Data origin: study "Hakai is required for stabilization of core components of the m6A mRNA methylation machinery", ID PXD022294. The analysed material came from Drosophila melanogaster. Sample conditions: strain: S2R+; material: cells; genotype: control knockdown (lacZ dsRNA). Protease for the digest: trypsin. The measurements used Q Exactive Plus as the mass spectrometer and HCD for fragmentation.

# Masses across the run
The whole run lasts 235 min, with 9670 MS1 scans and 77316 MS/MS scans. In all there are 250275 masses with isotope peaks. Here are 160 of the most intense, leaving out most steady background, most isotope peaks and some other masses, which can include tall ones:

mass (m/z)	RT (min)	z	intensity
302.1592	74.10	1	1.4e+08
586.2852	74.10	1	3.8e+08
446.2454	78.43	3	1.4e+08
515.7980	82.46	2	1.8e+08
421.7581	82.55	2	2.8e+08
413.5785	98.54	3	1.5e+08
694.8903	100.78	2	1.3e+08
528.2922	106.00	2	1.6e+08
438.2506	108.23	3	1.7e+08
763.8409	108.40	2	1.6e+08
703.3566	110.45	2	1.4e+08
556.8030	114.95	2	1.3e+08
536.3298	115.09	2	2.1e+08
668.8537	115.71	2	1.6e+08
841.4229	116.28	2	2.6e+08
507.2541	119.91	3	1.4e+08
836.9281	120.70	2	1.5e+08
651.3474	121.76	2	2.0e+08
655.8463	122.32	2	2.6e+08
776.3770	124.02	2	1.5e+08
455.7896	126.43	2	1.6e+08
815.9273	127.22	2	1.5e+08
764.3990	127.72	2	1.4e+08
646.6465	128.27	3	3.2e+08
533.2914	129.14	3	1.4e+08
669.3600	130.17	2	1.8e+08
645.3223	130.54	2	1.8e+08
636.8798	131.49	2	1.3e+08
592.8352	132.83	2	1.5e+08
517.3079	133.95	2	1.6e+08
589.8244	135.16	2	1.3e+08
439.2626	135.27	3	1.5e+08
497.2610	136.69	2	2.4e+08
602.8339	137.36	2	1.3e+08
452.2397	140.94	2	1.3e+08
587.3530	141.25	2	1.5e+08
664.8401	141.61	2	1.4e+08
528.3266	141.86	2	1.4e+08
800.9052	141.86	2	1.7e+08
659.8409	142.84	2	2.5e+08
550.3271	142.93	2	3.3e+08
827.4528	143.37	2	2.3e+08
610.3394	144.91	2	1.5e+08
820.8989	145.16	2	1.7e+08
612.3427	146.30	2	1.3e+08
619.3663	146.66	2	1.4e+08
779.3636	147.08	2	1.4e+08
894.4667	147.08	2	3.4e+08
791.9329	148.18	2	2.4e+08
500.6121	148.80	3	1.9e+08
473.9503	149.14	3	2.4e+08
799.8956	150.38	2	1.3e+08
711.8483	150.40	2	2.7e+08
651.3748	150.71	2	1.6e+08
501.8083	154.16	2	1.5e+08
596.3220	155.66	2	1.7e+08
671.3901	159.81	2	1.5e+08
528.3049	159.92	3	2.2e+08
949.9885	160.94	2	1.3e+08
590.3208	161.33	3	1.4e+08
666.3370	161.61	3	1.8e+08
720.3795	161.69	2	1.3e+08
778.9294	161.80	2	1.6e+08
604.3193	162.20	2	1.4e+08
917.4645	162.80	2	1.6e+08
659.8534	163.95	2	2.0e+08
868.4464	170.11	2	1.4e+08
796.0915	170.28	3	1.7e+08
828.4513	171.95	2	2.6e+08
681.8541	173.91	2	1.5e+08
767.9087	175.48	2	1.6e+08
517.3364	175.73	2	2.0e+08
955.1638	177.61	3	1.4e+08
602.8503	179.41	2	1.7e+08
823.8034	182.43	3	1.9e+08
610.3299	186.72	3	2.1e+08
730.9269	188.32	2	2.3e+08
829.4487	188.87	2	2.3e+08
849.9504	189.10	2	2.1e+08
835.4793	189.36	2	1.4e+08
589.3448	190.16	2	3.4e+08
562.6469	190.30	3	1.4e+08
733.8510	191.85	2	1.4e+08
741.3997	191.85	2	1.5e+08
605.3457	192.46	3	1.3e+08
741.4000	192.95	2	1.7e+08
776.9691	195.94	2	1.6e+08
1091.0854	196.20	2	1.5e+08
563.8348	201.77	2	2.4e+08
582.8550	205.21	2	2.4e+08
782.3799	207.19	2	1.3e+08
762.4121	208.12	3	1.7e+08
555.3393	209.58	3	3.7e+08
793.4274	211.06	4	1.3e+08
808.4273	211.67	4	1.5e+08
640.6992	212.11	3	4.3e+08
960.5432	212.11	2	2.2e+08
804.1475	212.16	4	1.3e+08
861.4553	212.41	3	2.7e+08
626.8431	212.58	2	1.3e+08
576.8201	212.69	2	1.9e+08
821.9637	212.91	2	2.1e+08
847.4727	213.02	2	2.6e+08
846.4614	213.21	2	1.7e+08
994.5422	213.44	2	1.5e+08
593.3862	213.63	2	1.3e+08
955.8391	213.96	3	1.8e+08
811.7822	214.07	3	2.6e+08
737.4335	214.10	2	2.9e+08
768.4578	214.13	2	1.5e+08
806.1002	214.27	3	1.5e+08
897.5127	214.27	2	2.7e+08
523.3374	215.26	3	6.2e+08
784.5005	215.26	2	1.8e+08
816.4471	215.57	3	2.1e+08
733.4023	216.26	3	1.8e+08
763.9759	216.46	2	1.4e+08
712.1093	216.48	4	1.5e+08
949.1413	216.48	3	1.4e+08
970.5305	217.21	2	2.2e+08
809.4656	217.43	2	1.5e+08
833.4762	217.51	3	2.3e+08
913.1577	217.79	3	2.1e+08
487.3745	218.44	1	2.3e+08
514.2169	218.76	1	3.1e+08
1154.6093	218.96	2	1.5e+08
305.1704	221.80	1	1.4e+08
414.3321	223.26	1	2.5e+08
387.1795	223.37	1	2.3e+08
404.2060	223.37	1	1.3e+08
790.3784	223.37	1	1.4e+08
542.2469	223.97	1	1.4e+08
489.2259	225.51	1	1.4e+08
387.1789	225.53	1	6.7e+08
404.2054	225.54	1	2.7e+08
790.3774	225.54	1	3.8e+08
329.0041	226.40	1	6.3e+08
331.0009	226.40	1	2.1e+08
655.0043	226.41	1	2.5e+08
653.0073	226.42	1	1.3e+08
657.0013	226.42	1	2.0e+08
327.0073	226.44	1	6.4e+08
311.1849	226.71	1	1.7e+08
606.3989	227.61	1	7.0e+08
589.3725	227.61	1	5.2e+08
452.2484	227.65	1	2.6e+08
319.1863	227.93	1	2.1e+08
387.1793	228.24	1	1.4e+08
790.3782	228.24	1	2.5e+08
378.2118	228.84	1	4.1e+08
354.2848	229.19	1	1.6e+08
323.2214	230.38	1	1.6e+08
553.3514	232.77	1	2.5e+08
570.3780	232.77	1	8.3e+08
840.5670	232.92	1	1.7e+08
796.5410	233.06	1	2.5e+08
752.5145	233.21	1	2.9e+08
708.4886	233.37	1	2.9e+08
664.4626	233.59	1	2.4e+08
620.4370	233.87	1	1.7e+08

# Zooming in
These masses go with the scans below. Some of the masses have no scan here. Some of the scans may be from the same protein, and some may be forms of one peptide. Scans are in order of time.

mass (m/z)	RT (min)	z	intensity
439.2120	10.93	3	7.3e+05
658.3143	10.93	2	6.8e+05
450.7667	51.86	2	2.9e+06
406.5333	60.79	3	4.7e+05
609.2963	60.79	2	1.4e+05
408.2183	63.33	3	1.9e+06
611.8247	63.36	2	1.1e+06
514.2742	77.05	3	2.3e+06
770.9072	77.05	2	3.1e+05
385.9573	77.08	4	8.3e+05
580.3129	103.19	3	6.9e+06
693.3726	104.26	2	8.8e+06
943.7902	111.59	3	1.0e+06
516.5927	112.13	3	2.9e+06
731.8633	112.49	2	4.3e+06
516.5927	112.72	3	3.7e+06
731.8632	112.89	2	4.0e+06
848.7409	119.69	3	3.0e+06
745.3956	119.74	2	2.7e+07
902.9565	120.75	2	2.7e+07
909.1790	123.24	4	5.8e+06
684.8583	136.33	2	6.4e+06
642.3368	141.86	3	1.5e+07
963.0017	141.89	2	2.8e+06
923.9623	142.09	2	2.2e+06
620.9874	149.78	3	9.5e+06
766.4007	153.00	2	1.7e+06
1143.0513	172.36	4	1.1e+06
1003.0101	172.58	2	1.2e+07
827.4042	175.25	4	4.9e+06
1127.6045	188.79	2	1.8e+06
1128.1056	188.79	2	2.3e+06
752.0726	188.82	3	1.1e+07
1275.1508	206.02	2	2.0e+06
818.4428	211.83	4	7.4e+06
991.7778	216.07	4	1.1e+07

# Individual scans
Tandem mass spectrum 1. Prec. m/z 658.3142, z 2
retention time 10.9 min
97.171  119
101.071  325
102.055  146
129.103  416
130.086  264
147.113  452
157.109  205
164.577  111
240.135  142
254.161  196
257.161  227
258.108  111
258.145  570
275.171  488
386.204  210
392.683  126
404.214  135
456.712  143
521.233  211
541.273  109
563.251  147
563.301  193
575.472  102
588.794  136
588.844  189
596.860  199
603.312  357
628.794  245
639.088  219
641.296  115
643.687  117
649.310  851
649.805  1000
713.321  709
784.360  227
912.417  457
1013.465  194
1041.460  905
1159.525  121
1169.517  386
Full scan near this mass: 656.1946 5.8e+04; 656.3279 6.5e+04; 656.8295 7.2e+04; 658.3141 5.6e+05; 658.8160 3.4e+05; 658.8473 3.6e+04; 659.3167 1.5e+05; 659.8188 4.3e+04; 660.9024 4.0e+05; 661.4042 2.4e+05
Leading candidate: RPASEGDAQEQK, probability 99%
Ion assignments: 147.113 y1+, 275.171 y2+, 404.214 y3+, 603.312 y5+, 1159.525 y11+, 254.161 b2+, 541.273 b5+, 713.321 b7+, 784.360 b8+, 392.683 b8++, 912.417 b9+, 456.712 b9++, 1041.460 b10+, 521.233 b10++, 1169.517 b11+, 129.103 y1-H2O+, 130.086 y1-NH3+, 257.161 y2-H2O+, 258.145 y2-NH3+, 386.204 y3-H2O+, 1013.465 a10+, 649.310 prec-H2O++, 649.805 prec-NH3++, 258.108 internal QE, 101.071 Q immonium, 102.055 E immonium

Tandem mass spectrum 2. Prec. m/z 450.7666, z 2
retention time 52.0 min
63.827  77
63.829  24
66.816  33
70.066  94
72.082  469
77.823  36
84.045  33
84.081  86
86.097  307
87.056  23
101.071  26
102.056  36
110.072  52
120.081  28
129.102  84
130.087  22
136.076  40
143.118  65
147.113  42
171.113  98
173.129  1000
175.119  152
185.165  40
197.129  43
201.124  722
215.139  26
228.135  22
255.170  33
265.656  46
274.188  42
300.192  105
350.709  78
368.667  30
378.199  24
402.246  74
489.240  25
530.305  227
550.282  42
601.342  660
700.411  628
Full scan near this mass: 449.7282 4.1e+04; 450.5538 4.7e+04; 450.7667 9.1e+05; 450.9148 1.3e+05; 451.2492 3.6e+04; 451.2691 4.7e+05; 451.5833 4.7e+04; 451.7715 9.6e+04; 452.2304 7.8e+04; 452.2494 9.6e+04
Leading candidate: SLVAQQVR, probability 99%
Ion assignments: 175.119 y1+, 274.188 y2+, 402.246 y3+, 530.305 y4+, 265.656 y4++, 601.342 y5+, 700.411 y6+, 350.709 y6++, 201.124 b2+, 300.192 b3+, 173.129 a2+, 143.118 internal VA-CO, 171.113 internal VA, 228.135 internal QV, 72.082 V immonium, 84.045 Q-NH3 immonium, 86.097 L/I immonium, 101.071 Q immonium

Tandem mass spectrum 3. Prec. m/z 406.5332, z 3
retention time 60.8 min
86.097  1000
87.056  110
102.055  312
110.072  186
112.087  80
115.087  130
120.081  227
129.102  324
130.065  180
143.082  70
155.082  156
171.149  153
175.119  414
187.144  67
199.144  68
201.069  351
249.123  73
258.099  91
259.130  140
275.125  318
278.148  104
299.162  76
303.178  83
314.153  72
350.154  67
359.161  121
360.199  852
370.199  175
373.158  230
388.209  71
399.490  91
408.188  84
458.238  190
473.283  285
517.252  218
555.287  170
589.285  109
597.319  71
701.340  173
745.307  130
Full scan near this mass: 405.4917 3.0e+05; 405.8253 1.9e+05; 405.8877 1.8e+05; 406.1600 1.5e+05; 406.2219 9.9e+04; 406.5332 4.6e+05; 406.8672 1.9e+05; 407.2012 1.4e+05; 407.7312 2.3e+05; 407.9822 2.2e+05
Leading candidate: HHLEC[Nethylmaleimide]LGQR, probability 99%
Ion assignments: 175.119 y1+, 303.178 y2+, 360.199 y3+, 473.283 y4+, 701.340 y5+, 275.125 b2+, 388.209 b3+, 517.252 b4+, 259.130 b4++, 745.307 b5+, 373.158 b5++, 370.199 b3-H2O+, 86.097 L/I immonium, 102.055 E immonium, 110.072 H immonium, 112.087 R-NH3 immonium

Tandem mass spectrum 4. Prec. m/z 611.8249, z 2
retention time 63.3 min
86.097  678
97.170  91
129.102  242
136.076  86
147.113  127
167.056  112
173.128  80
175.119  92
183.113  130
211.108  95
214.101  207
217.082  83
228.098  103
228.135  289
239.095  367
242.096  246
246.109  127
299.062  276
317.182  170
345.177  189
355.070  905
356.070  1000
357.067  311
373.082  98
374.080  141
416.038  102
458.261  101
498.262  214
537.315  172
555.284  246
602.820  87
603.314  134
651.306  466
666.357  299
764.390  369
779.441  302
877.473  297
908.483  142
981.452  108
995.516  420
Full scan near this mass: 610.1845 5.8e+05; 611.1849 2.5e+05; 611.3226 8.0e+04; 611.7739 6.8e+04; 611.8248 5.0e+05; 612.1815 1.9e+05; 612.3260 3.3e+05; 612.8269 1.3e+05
Leading candidate: LNSELEAYRK, probability 99%
Ion assignments: 147.113 y1+, 537.315 y4+, 666.357 y5+, 779.441 y6+, 908.483 y7+, 995.516 y8+, 498.262 y8++, 555.284 y9++, 228.135 b2+, 129.102 y1-H2O+, 211.108 b2-NH3+, 602.820 prec-H2O++, 603.314 prec-NH3++, 86.097 L/I immonium, 136.076 Y immonium

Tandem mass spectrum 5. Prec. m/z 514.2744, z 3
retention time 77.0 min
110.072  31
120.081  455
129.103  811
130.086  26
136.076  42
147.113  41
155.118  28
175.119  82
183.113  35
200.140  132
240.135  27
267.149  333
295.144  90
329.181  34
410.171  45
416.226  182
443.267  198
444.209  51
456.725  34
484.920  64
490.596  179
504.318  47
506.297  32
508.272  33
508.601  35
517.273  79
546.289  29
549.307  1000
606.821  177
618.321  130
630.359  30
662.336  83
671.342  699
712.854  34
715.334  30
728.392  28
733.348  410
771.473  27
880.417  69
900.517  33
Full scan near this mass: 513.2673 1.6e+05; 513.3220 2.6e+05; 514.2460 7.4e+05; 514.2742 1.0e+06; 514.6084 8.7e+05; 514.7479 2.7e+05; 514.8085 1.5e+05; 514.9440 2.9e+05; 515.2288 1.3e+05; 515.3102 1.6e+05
Leading candidate: AKEDPDQLREALR, probability 90%
Ion assignments: 175.119 y1+, 443.267 y7++, 549.307 y9++, 606.821 y10++, 671.342 y11++, 490.596 y12+++, 200.140 b2+, 329.181 b3+, 444.209 b4+, 662.336 y11-H2O++, 183.113 b2-NH3+, 508.272 prec-H2O+++, 508.601 prec-NH3+++

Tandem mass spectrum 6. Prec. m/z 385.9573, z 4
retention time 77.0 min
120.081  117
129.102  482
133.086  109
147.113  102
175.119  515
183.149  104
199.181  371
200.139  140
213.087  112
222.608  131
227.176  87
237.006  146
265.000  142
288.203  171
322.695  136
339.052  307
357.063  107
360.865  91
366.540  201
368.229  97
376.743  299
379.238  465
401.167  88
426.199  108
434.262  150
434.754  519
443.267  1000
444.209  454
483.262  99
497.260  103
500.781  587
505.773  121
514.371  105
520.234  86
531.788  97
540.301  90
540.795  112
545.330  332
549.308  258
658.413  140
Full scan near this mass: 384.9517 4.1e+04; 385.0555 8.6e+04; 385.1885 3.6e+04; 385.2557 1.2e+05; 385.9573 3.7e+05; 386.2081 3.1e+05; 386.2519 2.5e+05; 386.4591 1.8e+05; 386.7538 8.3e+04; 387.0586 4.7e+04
The same neutral mass as scan 5, at another charge and at about the same time. Recurring here: that scan's b2+, b4+, y1+, y7++ and y9++.
Leading candidate: AKEDPDQLREALR, probability 99%
Ion assignments: 175.119 y1+, 288.203 y2+, 322.695 y5++, 379.238 y6++, 443.267 y7++, 500.781 y8++, 549.308 y9++, 366.540 y9+++, 200.139 b2+, 444.209 b4+, 222.608 b4++, 434.262 y7-H2O++, 434.754 y7-NH3++, 540.301 y9-H2O++, 540.795 y9-NH3++, 426.199 b4-H2O+, 213.087 internal DP

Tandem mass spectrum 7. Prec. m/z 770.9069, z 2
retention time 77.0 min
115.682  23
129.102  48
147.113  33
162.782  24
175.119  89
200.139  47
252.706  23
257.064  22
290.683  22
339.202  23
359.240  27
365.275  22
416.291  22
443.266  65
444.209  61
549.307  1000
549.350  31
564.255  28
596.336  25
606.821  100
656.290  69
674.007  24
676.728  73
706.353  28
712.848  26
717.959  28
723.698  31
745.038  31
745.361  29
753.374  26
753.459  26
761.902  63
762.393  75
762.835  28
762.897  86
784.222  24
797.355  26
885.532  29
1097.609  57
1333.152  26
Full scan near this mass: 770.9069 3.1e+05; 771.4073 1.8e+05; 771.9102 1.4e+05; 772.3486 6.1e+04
The same neutral mass as scan 6, in a different charge state and at about the same time. Shared peaks include that scan's b2+, b4+, y1+, y7++ and y9++.
Leading candidate: AKEDPDQLREALR, probability 99%
Ion assignments: 175.119 y1+, 359.240 y3+, 885.532 y7+, 443.266 y7++, 1097.609 y9+, 549.307 y9++, 606.821 y10++, 200.139 b2+, 444.209 b4+, 656.290 b6+, 761.902 prec-H2O++, 762.393 prec-NH3++, 762.897 prec-NH3++ 13C

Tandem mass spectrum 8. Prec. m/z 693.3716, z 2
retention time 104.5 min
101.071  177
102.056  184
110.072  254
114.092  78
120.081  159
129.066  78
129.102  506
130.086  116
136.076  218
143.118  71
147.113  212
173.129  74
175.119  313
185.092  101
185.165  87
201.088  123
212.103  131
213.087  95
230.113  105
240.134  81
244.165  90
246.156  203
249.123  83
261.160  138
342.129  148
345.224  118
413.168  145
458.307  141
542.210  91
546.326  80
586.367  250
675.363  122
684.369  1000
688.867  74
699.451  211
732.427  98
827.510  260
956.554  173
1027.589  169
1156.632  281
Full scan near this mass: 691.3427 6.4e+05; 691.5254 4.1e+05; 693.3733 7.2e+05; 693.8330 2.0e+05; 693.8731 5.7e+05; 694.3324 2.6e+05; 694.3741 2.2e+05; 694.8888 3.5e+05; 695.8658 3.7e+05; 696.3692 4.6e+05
Leading candidate: QTEAEQLQLVAR, probability 99%
Ion assignments: 175.119 y1+, 246.156 y2+, 345.224 y3+, 458.307 y4+, 586.367 y5+, 699.451 y6+, 827.510 y7+, 956.554 y8+, 1027.589 y9+, 1156.632 y10+, 230.113 b2+, 212.103 b2-H2O+, 213.087 b2-NH3+, 342.129 b3-NH3+, 413.168 b4-NH3+, 542.210 b5-NH3+, 101.071 a1+, 684.369 prec-H2O++, 201.088 internal EA, 102.056 E immonium

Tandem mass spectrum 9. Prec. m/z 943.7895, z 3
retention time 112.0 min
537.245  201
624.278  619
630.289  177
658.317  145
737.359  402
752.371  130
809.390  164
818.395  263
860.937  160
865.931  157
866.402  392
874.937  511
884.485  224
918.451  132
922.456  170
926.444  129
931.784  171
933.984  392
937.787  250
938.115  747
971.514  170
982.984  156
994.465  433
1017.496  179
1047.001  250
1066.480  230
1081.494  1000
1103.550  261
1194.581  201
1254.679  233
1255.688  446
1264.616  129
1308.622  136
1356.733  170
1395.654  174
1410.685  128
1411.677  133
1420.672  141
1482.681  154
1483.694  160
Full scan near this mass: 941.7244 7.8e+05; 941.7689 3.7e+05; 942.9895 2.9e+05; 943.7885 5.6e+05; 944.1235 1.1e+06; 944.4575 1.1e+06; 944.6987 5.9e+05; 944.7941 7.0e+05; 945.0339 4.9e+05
Leading candidate: EREKDLISSTSTSSNLSQELSSM[Oxidation]QR, probability 99%
Ion assignments: 537.245 y4+, 624.278 y5+, 737.359 y6+, 866.402 y7+, 994.465 y8+, 1081.494 y9+, 1194.581 y10+, 1308.622 y11+, 1395.654 y12+, 1482.681 y13+, 658.317 b5+, 884.485 b7+, 971.514 b8+, 818.395 b15++, 874.937 b16++, 918.451 b17++, 1047.001 b19++, 1103.550 b20++, 1017.496 y9-CH4SO+, 752.371 b14-H2O++, 809.390 b15-H2O++, 865.931 b16-H2O++, 922.456 prec-CH4SO+++, 937.787 prec-H2O+++, 938.115 prec-NH3+++, 1483.694 y13+ 13C

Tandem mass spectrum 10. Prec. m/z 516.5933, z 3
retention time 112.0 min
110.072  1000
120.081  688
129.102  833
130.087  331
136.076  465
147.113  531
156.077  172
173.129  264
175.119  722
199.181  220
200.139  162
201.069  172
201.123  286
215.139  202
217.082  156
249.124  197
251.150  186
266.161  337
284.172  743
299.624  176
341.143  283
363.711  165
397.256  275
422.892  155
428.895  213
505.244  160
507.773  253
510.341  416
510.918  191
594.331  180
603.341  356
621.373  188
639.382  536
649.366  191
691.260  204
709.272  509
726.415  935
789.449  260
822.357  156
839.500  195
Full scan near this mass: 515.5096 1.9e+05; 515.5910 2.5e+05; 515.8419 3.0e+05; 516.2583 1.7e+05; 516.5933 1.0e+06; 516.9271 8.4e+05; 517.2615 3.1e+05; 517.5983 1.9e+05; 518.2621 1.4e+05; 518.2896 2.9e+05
Leading candidate: NC[Nethylmaleimide]HTQLSELLHK, probability 99%
Ion assignments: 147.113 y1+, 284.172 y2+, 397.256 y3+, 510.341 y4+, 639.382 y5+, 726.415 y6+, 363.711 y6++, 839.500 y7+, 603.341 y10++, 709.272 b5+, 822.357 b6+, 129.102 y1-H2O+, 130.087 y1-NH3+, 266.161 y2-H2O+, 621.373 y5-H2O+, 594.331 y10-H2O++, 691.260 b5-H2O+, 510.918 prec-NH3+++, 173.129 internal LS-CO, 201.123 internal LS, 217.082 internal SE, 251.150 internal LH, 110.072 H immonium

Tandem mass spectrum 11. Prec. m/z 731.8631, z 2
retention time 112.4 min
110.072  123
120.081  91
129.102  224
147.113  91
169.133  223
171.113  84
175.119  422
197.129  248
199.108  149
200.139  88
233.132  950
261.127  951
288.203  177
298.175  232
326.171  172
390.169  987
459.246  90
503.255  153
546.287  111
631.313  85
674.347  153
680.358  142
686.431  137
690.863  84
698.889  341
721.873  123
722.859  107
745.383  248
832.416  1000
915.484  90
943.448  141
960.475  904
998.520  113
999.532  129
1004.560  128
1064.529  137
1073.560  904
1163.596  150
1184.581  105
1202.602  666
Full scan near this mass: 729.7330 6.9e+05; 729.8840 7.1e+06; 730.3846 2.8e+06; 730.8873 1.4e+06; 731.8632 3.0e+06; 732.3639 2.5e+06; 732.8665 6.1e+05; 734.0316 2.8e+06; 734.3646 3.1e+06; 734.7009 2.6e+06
Leading candidate: M[Oxidation]LELQSAQEELR, probability 99%
Ion assignments: 175.119 y1+, 288.203 y2+, 546.287 y4+, 674.347 y5+, 745.383 y6+, 832.416 y7+, 960.475 y8+, 1073.560 y9+, 1202.602 y10+, 261.127 b2+, 390.169 b3+, 503.255 b4+, 631.313 b5+, 943.448 y8-NH3+, 1184.581 y10-H2O+, 197.129 b2-CH4SO+, 326.171 b3-CH4SO+, 233.132 a2+, 722.859 prec-H2O++

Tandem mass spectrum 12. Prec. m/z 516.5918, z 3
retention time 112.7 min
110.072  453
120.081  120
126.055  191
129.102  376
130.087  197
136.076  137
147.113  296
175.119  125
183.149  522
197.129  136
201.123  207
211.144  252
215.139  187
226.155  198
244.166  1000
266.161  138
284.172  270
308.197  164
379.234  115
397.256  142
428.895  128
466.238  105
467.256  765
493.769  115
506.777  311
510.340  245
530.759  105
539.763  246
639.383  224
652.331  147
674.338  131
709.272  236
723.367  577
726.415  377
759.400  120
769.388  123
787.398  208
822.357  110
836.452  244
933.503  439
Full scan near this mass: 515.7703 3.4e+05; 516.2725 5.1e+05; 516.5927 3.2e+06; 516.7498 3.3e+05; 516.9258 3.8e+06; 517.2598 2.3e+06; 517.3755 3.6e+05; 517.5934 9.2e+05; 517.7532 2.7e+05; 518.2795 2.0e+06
The same precursor as scan 10. The peaks in common include that scan's b5+, b6+, y1+, y2+, y3+, y4+, y5+ and y6+.
Leading candidate: NC[Nethylmaleimide]HTQLSELLHK, probability 99%
Ion assignments: 147.113 y1+, 284.172 y2+, 397.256 y3+, 510.340 y4+, 639.383 y5+, 726.415 y6+, 709.272 b5+, 822.357 b6+, 129.102 y1-H2O+, 130.087 y1-NH3+, 266.161 y2-H2O+, 110.072 H immonium

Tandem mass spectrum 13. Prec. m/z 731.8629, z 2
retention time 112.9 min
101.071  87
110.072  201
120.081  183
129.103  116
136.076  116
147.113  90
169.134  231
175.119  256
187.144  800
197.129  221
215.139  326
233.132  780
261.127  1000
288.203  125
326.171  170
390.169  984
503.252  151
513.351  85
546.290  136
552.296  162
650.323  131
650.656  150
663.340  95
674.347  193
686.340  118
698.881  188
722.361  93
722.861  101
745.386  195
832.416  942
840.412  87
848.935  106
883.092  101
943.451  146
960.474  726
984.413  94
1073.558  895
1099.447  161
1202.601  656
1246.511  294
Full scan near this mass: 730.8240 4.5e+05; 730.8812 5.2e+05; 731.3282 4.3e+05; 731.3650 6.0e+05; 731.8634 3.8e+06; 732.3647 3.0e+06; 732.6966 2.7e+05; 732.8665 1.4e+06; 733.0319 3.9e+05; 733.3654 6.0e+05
Same precursor as scan 11 and at about the same time. Recurring here: scan 11's y2+, y4+, y5+, y6+, y7+, y8+, y9+ and y10+.
Leading candidate: M[Oxidation]LELQSAQEELR, probability 99%
Ion assignments: 175.119 y1+, 288.203 y2+, 546.290 y4+, 674.347 y5+, 745.386 y6+, 832.416 y7+, 960.474 y8+, 1073.558 y9+, 1202.601 y10+, 261.127 b2+, 390.169 b3+, 503.252 b4+, 943.451 y8-NH3+, 197.129 b2-CH4SO+, 326.171 b3-CH4SO+, 233.132 a2+, 722.861 prec-H2O++, 101.071 Q immonium

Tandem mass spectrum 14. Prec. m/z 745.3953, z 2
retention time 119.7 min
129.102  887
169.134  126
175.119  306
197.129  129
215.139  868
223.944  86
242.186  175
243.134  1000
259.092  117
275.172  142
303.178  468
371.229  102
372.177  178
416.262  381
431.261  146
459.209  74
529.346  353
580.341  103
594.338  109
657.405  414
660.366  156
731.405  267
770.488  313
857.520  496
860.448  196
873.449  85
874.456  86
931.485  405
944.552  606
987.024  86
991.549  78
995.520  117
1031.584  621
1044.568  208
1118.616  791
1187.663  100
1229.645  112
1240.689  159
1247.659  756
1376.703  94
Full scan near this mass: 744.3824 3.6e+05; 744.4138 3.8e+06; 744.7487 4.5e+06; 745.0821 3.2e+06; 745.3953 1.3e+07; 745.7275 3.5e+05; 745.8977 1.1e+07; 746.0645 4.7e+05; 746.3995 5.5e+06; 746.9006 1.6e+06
Leading candidate: LEESSSSLQLLQR, probability 99%
Ion assignments: 175.119 y1+, 303.178 y2+, 416.262 y3+, 529.346 y4+, 657.405 y5+, 770.488 y6+, 857.520 y7+, 944.552 y8+, 1031.584 y9+, 1118.616 y10+, 1247.659 y11+, 1376.703 y12+, 243.134 b2+, 372.177 b3+, 459.209 b4+, 1229.645 y11-H2O+, 215.139 a2+, 259.092 internal EE

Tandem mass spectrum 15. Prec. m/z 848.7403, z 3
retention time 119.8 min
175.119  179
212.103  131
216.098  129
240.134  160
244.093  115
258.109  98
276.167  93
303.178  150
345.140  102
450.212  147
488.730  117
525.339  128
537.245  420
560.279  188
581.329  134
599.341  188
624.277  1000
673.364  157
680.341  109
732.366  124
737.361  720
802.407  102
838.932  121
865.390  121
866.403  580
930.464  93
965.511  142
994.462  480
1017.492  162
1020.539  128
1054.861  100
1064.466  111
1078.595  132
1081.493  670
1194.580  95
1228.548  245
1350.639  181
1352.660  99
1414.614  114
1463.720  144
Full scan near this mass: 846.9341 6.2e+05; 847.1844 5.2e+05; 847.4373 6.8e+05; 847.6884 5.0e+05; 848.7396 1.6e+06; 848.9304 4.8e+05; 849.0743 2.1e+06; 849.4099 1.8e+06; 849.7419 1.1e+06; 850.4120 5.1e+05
Relative to scan 9, this peptide measures about 285.15 Da lighter. Recurring here: that scan's y4+, y5+, y6+, y7+, y8+, y9+ and y10+. Moved by the same mass, divided by the ion's charge: that scan's b7+ to 599.341 (b5+ here), b16++ to 732.366 (b14++ here).
Leading candidate: EKDLISSTSTSSNLSQELSSM[Oxidation]QR, probability 99%
Ion assignments: 175.119 y1+, 303.178 y2+, 450.212 y3+, 537.245 y4+, 624.277 y5+, 737.361 y6+, 866.403 y7+, 994.462 y8+, 1081.493 y9+, 1194.580 y10+, 599.341 b5+, 1350.639 b13+, 1463.720 b14+, 732.366 b14++, 560.279 y5-CH4SO+, 673.364 y6-CH4SO+, 802.407 y7-CH4SO+, 930.464 y8-CH4SO+, 488.730 y8-H2O++, 1017.492 y9-CH4SO+, 1064.466 y9-NH3+, 240.134 b2-H2O+, 581.329 b5-H2O+, 216.098 internal SQ, 258.109 internal QE, 345.140 internal SQE

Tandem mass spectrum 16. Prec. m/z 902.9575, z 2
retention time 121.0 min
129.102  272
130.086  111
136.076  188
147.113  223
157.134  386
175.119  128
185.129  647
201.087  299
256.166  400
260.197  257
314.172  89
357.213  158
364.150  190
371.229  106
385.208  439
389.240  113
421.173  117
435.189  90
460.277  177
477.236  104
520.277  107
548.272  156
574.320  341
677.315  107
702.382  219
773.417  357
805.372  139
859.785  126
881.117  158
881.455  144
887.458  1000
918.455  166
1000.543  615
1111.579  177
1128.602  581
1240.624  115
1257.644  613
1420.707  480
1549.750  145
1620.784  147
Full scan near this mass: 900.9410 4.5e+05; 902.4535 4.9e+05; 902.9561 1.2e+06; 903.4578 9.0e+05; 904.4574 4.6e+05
Leading candidate: ALAEYEQLNAQNAELK, probability 99%
Ion assignments: 147.113 y1+, 260.197 y2+, 389.240 y3+, 460.277 y4+, 574.320 y5+, 702.382 y6+, 773.417 y7+, 887.458 y8+, 1000.543 y9+, 1128.602 y10+, 1257.644 y11+, 1420.707 y12+, 1549.750 y13+, 1620.784 y14+, 185.129 b2+, 256.166 b3+, 385.208 b4+, 548.272 b5+, 677.315 b6+, 805.372 b7+, 918.455 b8+, 129.102 y1-H2O+, 130.086 y1-NH3+, 371.229 y3-H2O+, 1111.579 y10-NH3+, 1240.624 y11-NH3+, 157.134 a2+, 357.213 a4+, 520.277 a5+, 201.087 internal AE, 314.172 internal LAE, 364.150 internal AEY, 421.173 internal YEQ, 477.236 internal LAEY, 136.076 Y immonium

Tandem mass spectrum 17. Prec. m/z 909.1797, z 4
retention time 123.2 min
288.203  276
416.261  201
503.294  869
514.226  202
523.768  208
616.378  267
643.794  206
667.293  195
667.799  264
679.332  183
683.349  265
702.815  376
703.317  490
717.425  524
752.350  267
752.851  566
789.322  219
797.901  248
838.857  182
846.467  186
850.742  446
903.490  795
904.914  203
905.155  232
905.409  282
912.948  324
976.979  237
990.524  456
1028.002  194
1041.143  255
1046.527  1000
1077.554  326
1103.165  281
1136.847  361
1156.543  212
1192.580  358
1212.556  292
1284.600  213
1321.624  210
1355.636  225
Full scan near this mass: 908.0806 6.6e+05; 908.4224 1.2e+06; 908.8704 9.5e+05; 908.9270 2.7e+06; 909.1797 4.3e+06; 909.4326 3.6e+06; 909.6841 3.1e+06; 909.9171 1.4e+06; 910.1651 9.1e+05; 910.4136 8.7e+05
Leading candidate: QVHPPGPSHVSELTQTEQTEEEDSSGETLSQLR at M+1, probability 90%
Ion assignments: 288.203 y2+, 416.261 y3+, 503.294 y4+, 616.378 y5+, 717.425 y6+, 846.467 y7+, 903.490 y8+, 990.524 y9+, 1077.554 y10+, 1192.580 y11+, 1321.624 y12+, 904.914 y16++, 683.349 b13++, 797.901 b15++, 912.948 b17++, 976.979 b18++, 1156.543 b21++, 1212.556 b22-NH3++, 905.409 y16++ 13C

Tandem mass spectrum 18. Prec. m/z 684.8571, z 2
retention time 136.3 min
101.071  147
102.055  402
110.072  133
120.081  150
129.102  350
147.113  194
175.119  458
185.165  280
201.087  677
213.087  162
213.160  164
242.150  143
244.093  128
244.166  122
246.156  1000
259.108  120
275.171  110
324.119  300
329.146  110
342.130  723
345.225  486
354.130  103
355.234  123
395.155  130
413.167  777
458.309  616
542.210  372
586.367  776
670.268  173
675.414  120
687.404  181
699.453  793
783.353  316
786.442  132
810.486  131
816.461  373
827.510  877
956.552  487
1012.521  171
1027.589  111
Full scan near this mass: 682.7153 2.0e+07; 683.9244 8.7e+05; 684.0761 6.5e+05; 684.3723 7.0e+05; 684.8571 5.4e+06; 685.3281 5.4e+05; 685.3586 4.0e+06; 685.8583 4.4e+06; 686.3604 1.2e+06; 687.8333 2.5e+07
Relative to scan 8, this peptide measures about 17.03 Da lighter. Recurring here: scan 8's y2+, y3+, y4+, y5+, y6+, y7+, y8+ and y9+. Moved by the same mass: that scan's b2+ to 213.087.
Leading candidate: [Gln->pyro-Glu]-QTEAEQLQLVAR, probability 99%
Ion assignments: 175.119 y1+, 246.156 y2+, 345.225 y3+, 458.309 y4+, 586.367 y5+, 699.453 y6+, 827.510 y7+, 956.552 y8+, 1027.589 y9+, 213.087 b2+, 342.130 b3+, 413.167 b4+, 542.210 b5+, 670.268 b6+, 783.353 b7+, 810.486 y7-NH3+, 324.119 b3-H2O+, 395.155 b4-H2O+, 185.165 internal LV-CO, 201.087 internal EA, 213.160 internal LV, 242.150 internal QL, 329.146 internal AEQ, 355.234 internal LQL, 101.071 Q immonium, 102.055 E immonium

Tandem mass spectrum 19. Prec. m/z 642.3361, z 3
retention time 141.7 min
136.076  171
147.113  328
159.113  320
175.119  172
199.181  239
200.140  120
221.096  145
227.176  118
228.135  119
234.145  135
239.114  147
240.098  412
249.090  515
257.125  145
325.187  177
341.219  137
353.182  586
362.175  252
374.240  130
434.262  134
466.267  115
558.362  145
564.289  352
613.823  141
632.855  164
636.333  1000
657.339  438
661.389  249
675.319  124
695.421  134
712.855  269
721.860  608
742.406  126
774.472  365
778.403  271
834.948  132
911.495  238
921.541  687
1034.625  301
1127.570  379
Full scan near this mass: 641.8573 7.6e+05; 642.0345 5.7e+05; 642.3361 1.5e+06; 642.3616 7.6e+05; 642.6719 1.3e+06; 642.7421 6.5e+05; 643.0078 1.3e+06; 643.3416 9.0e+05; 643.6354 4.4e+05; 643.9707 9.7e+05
Leading candidate: QQLIESVSESEHALNLK, probability 99%
Ion assignments: 147.113 y1+, 374.240 y3+, 558.362 y5+, 695.421 y6+, 911.495 y8+, 1127.570 y10+, 564.289 y10++, 613.823 y11++, 657.339 y12++, 721.860 y13++, 778.403 y14++, 834.948 y15++, 257.125 b2+, 712.855 y13-H2O++, 239.114 b2-H2O+, 240.098 b2-NH3+, 353.182 b3-NH3+, 466.267 b4-NH3+, 675.319 b12-H2O++, 636.333 prec-H2O+++, 199.181 internal LI-CO, 200.140 internal LN-CO, 227.176 internal LI, 228.135 internal LN, 341.219 internal LNL

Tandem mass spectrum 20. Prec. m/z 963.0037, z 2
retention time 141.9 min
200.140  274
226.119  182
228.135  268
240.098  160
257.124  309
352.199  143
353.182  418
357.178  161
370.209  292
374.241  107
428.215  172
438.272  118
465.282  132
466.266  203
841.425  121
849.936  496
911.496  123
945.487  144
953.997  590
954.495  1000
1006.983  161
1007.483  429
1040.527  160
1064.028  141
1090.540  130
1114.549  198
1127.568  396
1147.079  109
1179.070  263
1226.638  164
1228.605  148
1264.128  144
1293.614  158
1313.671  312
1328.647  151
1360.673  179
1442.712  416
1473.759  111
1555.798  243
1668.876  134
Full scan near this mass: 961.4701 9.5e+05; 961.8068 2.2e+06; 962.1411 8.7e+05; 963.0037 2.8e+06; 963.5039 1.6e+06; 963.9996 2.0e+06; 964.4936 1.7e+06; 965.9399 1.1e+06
Same neutral mass as scan 19, in a different charge state and at about the same time. Shared peaks include scan 19's b2+, y3+, y8+ and y10+.
Leading candidate: QQLIESVSESEHALNLK, probability 99%
Ion assignments: 374.241 y3+, 911.496 y8+, 1127.568 y10+, 1226.638 y11+, 1313.671 y12+, 1442.712 y13+, 1555.798 y14+, 1668.876 y15+, 257.124 b2+, 370.209 b3+, 240.098 b2-NH3+, 352.199 b3-H2O+, 353.182 b3-NH3+, 465.282 b4-H2O+, 466.266 b4-NH3+, 953.997 prec-H2O++, 954.495 prec-NH3++, 200.140 internal LN-CO, 228.135 internal LN

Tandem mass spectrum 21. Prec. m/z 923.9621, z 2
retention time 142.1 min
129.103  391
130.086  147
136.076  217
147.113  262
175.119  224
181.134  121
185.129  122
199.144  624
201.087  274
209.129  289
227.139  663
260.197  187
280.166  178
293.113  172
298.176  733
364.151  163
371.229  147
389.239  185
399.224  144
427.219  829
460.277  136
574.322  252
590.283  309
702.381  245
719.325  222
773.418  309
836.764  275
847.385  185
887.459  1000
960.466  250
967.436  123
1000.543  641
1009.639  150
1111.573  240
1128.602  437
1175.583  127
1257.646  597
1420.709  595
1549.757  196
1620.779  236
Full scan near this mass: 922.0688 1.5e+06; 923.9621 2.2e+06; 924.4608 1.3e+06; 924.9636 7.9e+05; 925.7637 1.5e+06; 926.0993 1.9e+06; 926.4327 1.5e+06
Compared with scan 16, this peptide measures about 42.01 Da heavier. The peaks in common include that scan's y7+, y8+, y9+, y10+, y11+, y12+, y13+ and y14+. Moved by the same mass: that scan's b2+ to 227.139, b3+ to 298.176, b4+ to 427.219, b5+ to 590.283, b6+ to 719.325.
Leading candidate: [Acetyl]-ALAEYEQLNAQNAELK, probability 80% or other, probability 20%
Ion assignments: 147.113 y1+, 260.197 y2+, 389.239 y3+, 460.277 y4+, 574.322 y5+, 702.381 y6+, 773.418 y7+, 887.459 y8+, 1000.543 y9+, 1128.602 y10+, 1257.646 y11+, 1420.709 y12+, 1549.757 y13+, 1620.779 y14+, 227.139 b2+, 298.176 b3+, 427.219 b4+, 590.283 b5+, 719.325 b6+, 847.385 b7+, 960.466 b8+, 129.103 y1-H2O+, 130.086 y1-NH3+, 371.229 y3-H2O+, 1111.573 y10-NH3+, 209.129 b2-H2O+, 280.166 b3-H2O+, 199.144 a2+, 399.224 a4+, 185.129 internal LA, 201.087 internal AE, 293.113 internal EY, 364.151 internal AEY, 136.076 Y immonium

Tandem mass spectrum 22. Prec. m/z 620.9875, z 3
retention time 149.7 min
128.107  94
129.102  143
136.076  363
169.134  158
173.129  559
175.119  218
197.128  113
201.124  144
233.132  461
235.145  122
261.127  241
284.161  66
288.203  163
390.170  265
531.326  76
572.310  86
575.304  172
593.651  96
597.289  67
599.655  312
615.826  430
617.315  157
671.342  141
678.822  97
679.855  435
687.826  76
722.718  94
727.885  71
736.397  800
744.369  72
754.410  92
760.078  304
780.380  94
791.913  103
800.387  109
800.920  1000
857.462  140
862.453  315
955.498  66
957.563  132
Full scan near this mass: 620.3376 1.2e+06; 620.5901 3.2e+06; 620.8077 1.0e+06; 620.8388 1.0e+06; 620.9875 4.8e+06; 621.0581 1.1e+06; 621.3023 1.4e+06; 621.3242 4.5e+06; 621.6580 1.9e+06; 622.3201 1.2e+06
Against scan 11, this peptide measures about 398.23 Da heavier. The peaks in common include scan 11's b2+, b3+, y1+ and y2+.
Leading candidate: M[Oxidation]LELQSAQEELRELR, probability 99%
Ion assignments: 175.119 y1+, 288.203 y2+, 572.310 y9++, 615.826 y10++, 679.855 y11++, 736.397 y12++, 800.920 y13++, 857.462 y14++, 261.127 b2+, 390.170 b3+, 671.342 y11-NH3++, 727.885 y12-NH3++, 791.913 y13-H2O++, 197.128 b2-CH4SO+, 233.132 a2+, 599.655 prec-CH4SO+++

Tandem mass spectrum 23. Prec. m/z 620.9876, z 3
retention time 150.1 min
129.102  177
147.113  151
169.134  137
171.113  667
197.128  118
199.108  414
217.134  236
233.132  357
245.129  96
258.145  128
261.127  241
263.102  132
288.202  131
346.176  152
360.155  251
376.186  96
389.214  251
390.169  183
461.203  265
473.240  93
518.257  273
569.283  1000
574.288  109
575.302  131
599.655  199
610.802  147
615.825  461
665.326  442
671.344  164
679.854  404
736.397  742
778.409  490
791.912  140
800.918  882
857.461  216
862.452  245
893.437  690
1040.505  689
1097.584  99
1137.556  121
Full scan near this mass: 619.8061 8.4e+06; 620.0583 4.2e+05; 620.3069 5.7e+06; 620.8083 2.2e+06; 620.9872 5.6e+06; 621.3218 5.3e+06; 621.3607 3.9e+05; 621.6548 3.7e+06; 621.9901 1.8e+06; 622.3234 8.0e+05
Same precursor as scan 22 and at about the same time. The peaks in common include scan 22's b2+, b3+, y2+, y10++, y11++, y12++, y13++ and y14++.
Leading candidate: M[Oxidation]LELQSAQEELRELR, probability 90%
Ion assignments: 288.202 y2+, 615.825 y10++, 679.854 y11++, 736.397 y12++, 800.918 y13++, 857.461 y14++, 261.127 b2+, 390.169 b3+, 671.344 y11-NH3++, 791.912 y13-H2O++, 197.128 b2-CH4SO+, 233.132 a2+, 599.655 prec-CH4SO+++
Apparently also in the isolation window: TPFDLFENQK (2+), giving 147.113 y1+, 199.108 b2+, 346.176 b3+, 389.214 y3+, 461.203 b4+, 518.257 y4+, 574.288 b5+, 665.326 y5+, 778.409 y6+, 893.437 y7+, 1040.505 y8+, 1137.556 y9+

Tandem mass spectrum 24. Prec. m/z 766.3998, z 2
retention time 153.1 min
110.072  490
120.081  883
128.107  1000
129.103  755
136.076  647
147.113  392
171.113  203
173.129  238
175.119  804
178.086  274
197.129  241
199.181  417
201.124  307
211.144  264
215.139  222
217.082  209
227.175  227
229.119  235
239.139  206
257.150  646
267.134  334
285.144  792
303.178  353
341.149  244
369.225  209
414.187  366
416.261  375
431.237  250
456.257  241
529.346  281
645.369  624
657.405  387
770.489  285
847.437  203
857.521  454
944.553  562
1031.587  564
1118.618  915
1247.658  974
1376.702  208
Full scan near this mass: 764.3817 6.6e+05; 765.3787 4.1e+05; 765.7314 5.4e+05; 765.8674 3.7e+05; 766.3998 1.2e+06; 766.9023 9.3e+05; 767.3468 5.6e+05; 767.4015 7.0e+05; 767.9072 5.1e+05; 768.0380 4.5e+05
Compared with scan 14, this peptide measures about 42.01 Da heavier. The peaks in common include that scan's y5+, y6+, y7+, y8+, y9+, y10+, y11+ and y12+. Moved by the same mass: that scan's b2+ to 285.144, b3+ to 414.187.
Leading candidate: [Acetyl]-LEESSSSLQLLQR, probability 85% or other, probability 15%
Ion assignments: 175.119 y1+, 303.178 y2+, 416.261 y3+, 529.346 y4+, 657.405 y5+, 770.489 y6+, 857.521 y7+, 944.553 y8+, 1031.587 y9+, 1118.618 y10+, 1247.658 y11+, 1376.702 y12+, 285.144 b2+, 414.187 b3+, 267.134 b2-H2O+, 128.107 a1+, 257.150 a2+, 173.129 internal SL-CO, 199.181 internal LL-CO, 201.124 internal SL, 217.082 internal ES, 227.175 internal LL

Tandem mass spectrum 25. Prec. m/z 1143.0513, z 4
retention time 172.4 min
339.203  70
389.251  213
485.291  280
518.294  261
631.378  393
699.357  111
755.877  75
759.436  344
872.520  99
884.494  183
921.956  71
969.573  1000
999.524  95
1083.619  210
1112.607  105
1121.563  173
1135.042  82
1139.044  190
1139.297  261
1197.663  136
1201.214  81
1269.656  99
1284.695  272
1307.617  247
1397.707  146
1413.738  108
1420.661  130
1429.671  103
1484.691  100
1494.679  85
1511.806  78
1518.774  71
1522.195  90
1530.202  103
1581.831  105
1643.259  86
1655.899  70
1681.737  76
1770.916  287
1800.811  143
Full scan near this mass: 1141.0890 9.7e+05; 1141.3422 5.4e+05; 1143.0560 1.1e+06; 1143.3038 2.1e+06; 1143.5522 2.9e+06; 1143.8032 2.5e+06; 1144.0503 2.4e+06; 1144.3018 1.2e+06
Leading candidate: IAVLEDEKGQWQLANM[Oxidation]QEDDRQPEQSTESNNPLQLETIR, probability 90%
Ion assignments: 389.251 y3+, 518.294 y4+, 631.378 y5+, 759.436 y6+, 872.520 y7+, 969.573 y8+, 485.291 y8++, 1083.619 y9+, 1197.663 y10+, 1284.695 y11+, 1413.738 y12+, 1494.679 y25++, 1530.202 y26++, 1269.656 b11+, 1397.707 b12+, 699.357 b12++, 1581.831 b14+, 921.956 b16++, 1307.617 b22++, 1420.661 b24++, 1484.691 b25++, 1643.259 b28++, 1800.811 b31++, 339.203 internal PLQ

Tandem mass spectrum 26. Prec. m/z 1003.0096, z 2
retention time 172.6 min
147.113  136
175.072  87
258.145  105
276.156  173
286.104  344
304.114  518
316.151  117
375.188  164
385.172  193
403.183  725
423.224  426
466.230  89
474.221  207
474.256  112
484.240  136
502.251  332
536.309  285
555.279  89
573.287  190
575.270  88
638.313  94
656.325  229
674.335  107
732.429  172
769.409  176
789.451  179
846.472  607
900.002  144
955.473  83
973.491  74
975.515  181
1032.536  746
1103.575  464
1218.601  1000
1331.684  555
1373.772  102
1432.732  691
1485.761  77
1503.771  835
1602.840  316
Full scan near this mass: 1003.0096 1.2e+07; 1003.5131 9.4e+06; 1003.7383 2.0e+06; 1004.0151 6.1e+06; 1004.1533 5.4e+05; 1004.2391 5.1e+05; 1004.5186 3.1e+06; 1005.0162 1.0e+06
Leading candidate: SSEVVATLDAGEGGPVLFEK, probability 99%
Ion assignments: 147.113 y1+, 276.156 y2+, 423.224 y3+, 536.309 y4+, 732.429 y6+, 789.451 y7+, 846.472 y8+, 975.515 y9+, 1032.536 y10+, 1103.575 y11+, 1218.601 y12+, 1331.684 y13+, 1432.732 y14+, 1503.771 y15+, 1602.840 y16+, 175.072 b2+, 304.114 b3+, 403.183 b4+, 502.251 b5+, 573.287 b6+, 674.335 b7+, 973.491 b10+, 258.145 y2-H2O+, 1485.761 y15-H2O+, 286.104 b3-H2O+, 385.172 b4-H2O+, 484.240 b5-H2O+, 555.279 b6-H2O+, 656.325 b7-H2O+, 769.409 b8-H2O+, 955.473 b10-H2O+, 375.188 a4+, 474.256 a5+, 316.151 internal SEV

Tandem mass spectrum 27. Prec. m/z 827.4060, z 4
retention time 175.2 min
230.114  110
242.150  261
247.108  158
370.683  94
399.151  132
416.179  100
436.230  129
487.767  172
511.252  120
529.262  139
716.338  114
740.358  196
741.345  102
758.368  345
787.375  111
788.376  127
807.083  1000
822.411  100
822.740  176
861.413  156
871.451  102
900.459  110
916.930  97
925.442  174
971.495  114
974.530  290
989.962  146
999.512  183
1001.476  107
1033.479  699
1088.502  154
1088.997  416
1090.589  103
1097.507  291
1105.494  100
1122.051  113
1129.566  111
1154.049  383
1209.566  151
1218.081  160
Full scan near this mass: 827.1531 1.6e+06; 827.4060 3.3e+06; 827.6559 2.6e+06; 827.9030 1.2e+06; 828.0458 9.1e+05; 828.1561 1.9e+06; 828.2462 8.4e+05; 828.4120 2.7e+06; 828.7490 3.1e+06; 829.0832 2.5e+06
Leading candidate: QSAEITQLQLQSEQFDQLLNSKEM[Oxidation]SHEK at M+1, probability 90%
Ion assignments: 1105.494 y9+, 861.413 y14++, 925.442 y15++, 989.962 y16++, 1033.479 y17++, 1097.507 y18++, 1154.049 y19++, 1218.081 y20++, 416.179 b4+, 529.262 b5+, 758.368 b7+, 871.451 b8+, 999.512 b9+, 916.930 y15-NH3++, 1001.476 y17-CH4SO++, 1088.502 y18-H2O++, 1088.997 y18-NH3++, 1122.051 y19-CH4SO++, 1209.566 y20-NH3++, 399.151 b4-NH3+, 511.252 b5-H2O+, 740.358 b7-H2O+, 741.345 b7-NH3+, 230.114 internal TQ, 242.150 internal QL

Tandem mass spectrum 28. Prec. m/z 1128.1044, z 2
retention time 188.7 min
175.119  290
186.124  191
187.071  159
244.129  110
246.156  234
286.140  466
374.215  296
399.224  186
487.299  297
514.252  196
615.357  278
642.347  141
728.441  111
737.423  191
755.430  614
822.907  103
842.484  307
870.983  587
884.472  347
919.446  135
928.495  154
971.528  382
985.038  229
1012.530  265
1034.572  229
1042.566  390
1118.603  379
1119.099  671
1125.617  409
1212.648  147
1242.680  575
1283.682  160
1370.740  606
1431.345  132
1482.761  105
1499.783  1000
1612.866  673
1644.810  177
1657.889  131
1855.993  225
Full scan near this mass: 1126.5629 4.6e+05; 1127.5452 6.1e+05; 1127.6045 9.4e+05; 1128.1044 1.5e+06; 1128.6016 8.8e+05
Leading candidate: GEVLDKLEQLSAENLQLQAR at M+1, probability 99%
Ion assignments: 175.119 y1+, 246.156 y2+, 374.215 y3+, 487.299 y4+, 615.357 y5+, 728.441 y6+, 842.484 y7+, 971.528 y8+, 1042.566 y9+, 1242.680 y11+, 1370.740 y12+, 1499.783 y13+, 1612.866 y14+, 870.983 y15++, 1855.993 y16+, 928.495 y16++, 985.038 y17++, 1034.572 y18++, 187.071 b2+, 286.140 b3+, 399.224 b4+, 514.252 b5+, 642.347 b6+, 755.430 b7+, 884.472 b8+, 1012.530 b9+, 1125.617 b10+, 1212.648 b11+, 1283.682 b12+, 1482.761 y13-NH3+, 737.423 b7-H2O+, 1118.603 prec-H2O++, 1119.099 prec-NH3++, 244.129 internal DK

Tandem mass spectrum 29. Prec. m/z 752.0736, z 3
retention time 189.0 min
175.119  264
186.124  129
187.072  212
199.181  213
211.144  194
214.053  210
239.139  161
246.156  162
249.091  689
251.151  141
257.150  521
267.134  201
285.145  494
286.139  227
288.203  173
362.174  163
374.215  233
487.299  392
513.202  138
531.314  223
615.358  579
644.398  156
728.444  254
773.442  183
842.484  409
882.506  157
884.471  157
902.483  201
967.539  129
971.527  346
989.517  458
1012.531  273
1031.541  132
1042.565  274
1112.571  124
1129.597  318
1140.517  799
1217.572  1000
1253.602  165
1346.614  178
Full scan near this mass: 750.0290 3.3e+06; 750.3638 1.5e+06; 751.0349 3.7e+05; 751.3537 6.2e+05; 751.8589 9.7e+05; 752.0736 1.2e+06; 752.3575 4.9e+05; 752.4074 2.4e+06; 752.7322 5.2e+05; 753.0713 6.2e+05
Leading candidate: GEVLDKLEQLSAENLQLQAR, probability 99%
Ion assignments: 175.119 y1+, 246.156 y2+, 374.215 y3+, 487.299 y4+, 615.358 y5+, 728.444 y6+, 842.484 y7+, 971.527 y8+, 1042.565 y9+, 1129.597 y10+, 187.072 b2+, 286.139 b3+, 884.471 b8+, 1012.531 b9+, 1112.571 y10-NH3+, 1031.541 b19-H2O++

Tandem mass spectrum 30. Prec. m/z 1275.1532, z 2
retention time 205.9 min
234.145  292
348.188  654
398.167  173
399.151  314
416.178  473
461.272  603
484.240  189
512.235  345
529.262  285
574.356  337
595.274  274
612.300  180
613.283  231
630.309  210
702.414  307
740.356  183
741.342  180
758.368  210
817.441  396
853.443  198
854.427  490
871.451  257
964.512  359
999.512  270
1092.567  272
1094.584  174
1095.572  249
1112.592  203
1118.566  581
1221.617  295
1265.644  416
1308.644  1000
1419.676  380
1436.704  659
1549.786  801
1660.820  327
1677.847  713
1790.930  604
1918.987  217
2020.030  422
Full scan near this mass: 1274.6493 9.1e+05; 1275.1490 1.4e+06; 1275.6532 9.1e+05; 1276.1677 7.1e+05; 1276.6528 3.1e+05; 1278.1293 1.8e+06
Leading candidate: QSAEITQLQLQSEQFDQLLNSK at M+1, probability 99%
Ion assignments: 234.145 y2+, 348.188 y3+, 461.272 y4+, 574.356 y5+, 702.414 y6+, 817.441 y7+, 964.512 y8+, 1092.567 y9+, 1221.617 y10+, 1308.644 y11+, 1436.704 y12+, 1549.786 y13+, 1677.847 y14+, 1790.930 y15+, 1918.987 y16+, 2020.030 y17+, 416.178 b4+, 529.262 b5+, 630.309 b6+, 758.368 b7+, 871.451 b8+, 999.512 b9+, 1112.592 b10+, 1419.676 y12-NH3+, 1660.820 y14-NH3+, 398.167 b4-H2O+, 399.151 b4-NH3+, 512.235 b5-NH3+, 612.300 b6-H2O+, 613.283 b6-NH3+, 740.356 b7-H2O+, 741.342 b7-NH3+, 853.443 b8-H2O+, 854.427 b8-NH3+, 1094.584 b10-H2O+, 1095.572 b10-NH3+, 1265.644 prec-H2O++

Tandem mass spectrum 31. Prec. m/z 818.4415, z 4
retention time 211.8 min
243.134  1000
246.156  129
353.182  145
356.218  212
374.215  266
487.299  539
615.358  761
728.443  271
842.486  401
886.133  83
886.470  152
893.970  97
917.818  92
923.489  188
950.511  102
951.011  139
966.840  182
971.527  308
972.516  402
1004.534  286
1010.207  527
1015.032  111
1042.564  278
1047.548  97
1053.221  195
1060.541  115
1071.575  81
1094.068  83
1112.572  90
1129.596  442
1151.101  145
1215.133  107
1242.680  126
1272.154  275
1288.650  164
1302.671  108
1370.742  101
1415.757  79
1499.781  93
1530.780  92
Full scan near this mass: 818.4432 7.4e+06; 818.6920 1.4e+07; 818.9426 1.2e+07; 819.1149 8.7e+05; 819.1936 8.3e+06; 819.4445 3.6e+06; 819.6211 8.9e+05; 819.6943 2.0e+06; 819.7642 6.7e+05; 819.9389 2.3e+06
Relative to scan 29, the neutral mass is about 1016.54 Da heavier. The peaks in common include scan 29's y3+, y4+, y5+, y6+, y7+, y8+, y9+ and y10+. Shifted by that mass: that scan's b3+ to 1302.671 (b11+ here).
Leading candidate: LELFTQERGEVLDKLEQLSAENLQLQAR, probability 99%
Ion assignments: 246.156 y2+, 374.215 y3+, 487.299 y4+, 615.358 y5+, 728.443 y6+, 842.486 y7+, 971.527 y8+, 1042.564 y9+, 1129.596 y10+, 1242.680 y11+, 1370.742 y12+, 1499.781 y13+, 923.489 y24+++, 972.516 y25+++, 1010.207 y26+++, 1053.221 y27+++, 243.134 b2+, 356.218 b3+, 1302.671 b11+, 1415.757 b12+, 1530.780 b13+, 951.011 b16++, 1015.032 b17++, 1071.575 b18++, 1215.133 b21++, 1272.154 b22++, 886.133 b23+++, 1112.572 y10-NH3+, 886.470 b23+++ 13C

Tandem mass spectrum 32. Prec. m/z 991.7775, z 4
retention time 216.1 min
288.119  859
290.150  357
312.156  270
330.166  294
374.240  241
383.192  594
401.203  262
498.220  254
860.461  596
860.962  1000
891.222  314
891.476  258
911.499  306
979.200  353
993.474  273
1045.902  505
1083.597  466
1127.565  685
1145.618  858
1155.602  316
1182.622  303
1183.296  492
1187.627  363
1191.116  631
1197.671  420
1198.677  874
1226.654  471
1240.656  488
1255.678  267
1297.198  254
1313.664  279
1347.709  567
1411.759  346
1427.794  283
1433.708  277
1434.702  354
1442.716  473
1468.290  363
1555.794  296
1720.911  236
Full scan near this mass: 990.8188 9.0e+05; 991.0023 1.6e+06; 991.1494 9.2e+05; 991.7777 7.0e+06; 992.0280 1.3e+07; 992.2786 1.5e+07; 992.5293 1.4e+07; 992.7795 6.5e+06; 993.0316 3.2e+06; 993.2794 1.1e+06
Relative to scan 20, the neutral mass is about 2039.09 Da heavier. The peaks in common include that scan's y3+, y8+, y10+, y11+, y12+, y13+ and y14+.
Leading candidate: AESLEGELSILQTLVAEQKQQLIESVSESEHALNLK, probability 99%
Ion assignments: 374.240 y3+, 911.499 y8+, 1127.565 y10+, 1226.654 y11+, 1313.664 y12+, 1442.716 y13+, 1555.794 y14+, 1155.602 y20++, 1191.116 y21++, 1240.656 y22++, 1297.198 y23++, 1347.709 y24++, 1411.759 y25++, 1468.290 y26++, 979.200 y26+++, 1045.902 y28+++, 1083.597 y29+++, 1145.618 y31+++, 288.119 b3+, 401.203 b4+, 1182.622 y21-NH3++, 383.192 b4-H2O+, 312.156 internal ESL-H2O, 330.166 internal ESL

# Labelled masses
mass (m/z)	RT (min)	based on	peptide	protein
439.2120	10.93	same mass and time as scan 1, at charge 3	RPASEGDAQEQK	lva
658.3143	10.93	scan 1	RPASEGDAQEQK	lva
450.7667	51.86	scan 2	SLVAQQVR	lva
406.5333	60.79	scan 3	HHLEC[Nethylmaleimide]LGQR	lva
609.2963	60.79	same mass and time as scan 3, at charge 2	HHLEC[Nethylmaleimide]LGQR	lva
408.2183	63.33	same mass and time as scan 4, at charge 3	LNSELEAYRK	lva
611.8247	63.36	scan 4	LNSELEAYRK	lva
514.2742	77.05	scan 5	AKEDPDQLREALR	lva
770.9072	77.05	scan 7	AKEDPDQLREALR	lva
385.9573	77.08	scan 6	AKEDPDQLREALR	lva
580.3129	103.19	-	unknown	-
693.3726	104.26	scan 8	QTEAEQLQLVAR	lva
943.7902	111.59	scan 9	EREKDLISSTSTSSNLSQELSSM[Oxidation]QR	lva
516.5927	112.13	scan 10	NC[Nethylmaleimide]HTQLSELLHK	lva
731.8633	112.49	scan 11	M[Oxidation]LELQSAQEELR	lva
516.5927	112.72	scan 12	NC[Nethylmaleimide]HTQLSELLHK	lva
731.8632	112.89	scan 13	M[Oxidation]LELQSAQEELR	lva
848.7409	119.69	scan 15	EKDLISSTSTSSNLSQELSSM[Oxidation]QR	lva
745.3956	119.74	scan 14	LEESSSSLQLLQR	lva
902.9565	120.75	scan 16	ALAEYEQLNAQNAELK	lva
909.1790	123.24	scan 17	QVHPPGPSHVSELTQTEQTEEEDSSGETLSQLR at M+1	lva
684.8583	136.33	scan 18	[Gln->pyro-Glu]-QTEAEQLQLVAR	lva
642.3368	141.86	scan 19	QQLIESVSESEHALNLK	lva
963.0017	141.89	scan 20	QQLIESVSESEHALNLK	lva
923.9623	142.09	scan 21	[Acetyl]-ALAEYEQLNAQNAELK (uncertain)	lva, if the peptide is right
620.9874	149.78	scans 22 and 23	M[Oxidation]LELQSAQEELRELR	lva
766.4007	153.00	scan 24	[Acetyl]-LEESSSSLQLLQR	lva
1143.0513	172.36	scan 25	IAVLEDEKGQWQLANM[Oxidation]QEDDRQPEQSTESNNPLQLETIR	lva
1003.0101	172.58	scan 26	SSEVVATLDAGEGGPVLFEK	lva
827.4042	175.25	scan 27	QSAEITQLQLQSEQFDQLLNSKEM[Oxidation]SHEK at M+1	lva
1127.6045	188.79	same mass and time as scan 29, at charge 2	GEVLDKLEQLSAENLQLQAR	lva
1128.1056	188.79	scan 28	GEVLDKLEQLSAENLQLQAR at M+1	lva
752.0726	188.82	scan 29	GEVLDKLEQLSAENLQLQAR	lva
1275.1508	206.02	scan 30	QSAEITQLQLQSEQFDQLLNSK at M+1	lva
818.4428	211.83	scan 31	LELFTQERGEVLDKLEQLSAENLQLQAR	lva
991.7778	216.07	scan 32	AESLEGELSILQTLVAEQKQQLIESVSESEHALNLK	lva

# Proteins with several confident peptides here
- Scans 1, 2, 3, 4, 5, 6, 7, 8, 9, 10, 11, 12, 13, 14, 15, 16, 17, 18, 19, 20, 22, 23, 24, 25, 26, 27, 28, 29, 30, 31 and 32: 22 peptides of Protein lava lamp (lva, Q8MSS1). These scans cover residues 543-581, 613-666, 669-754, 762-771, 791-802, 829-844, 914-953, 969-1032 and 1036-1043 of its 2779 residues. Scan 21 may belong here too.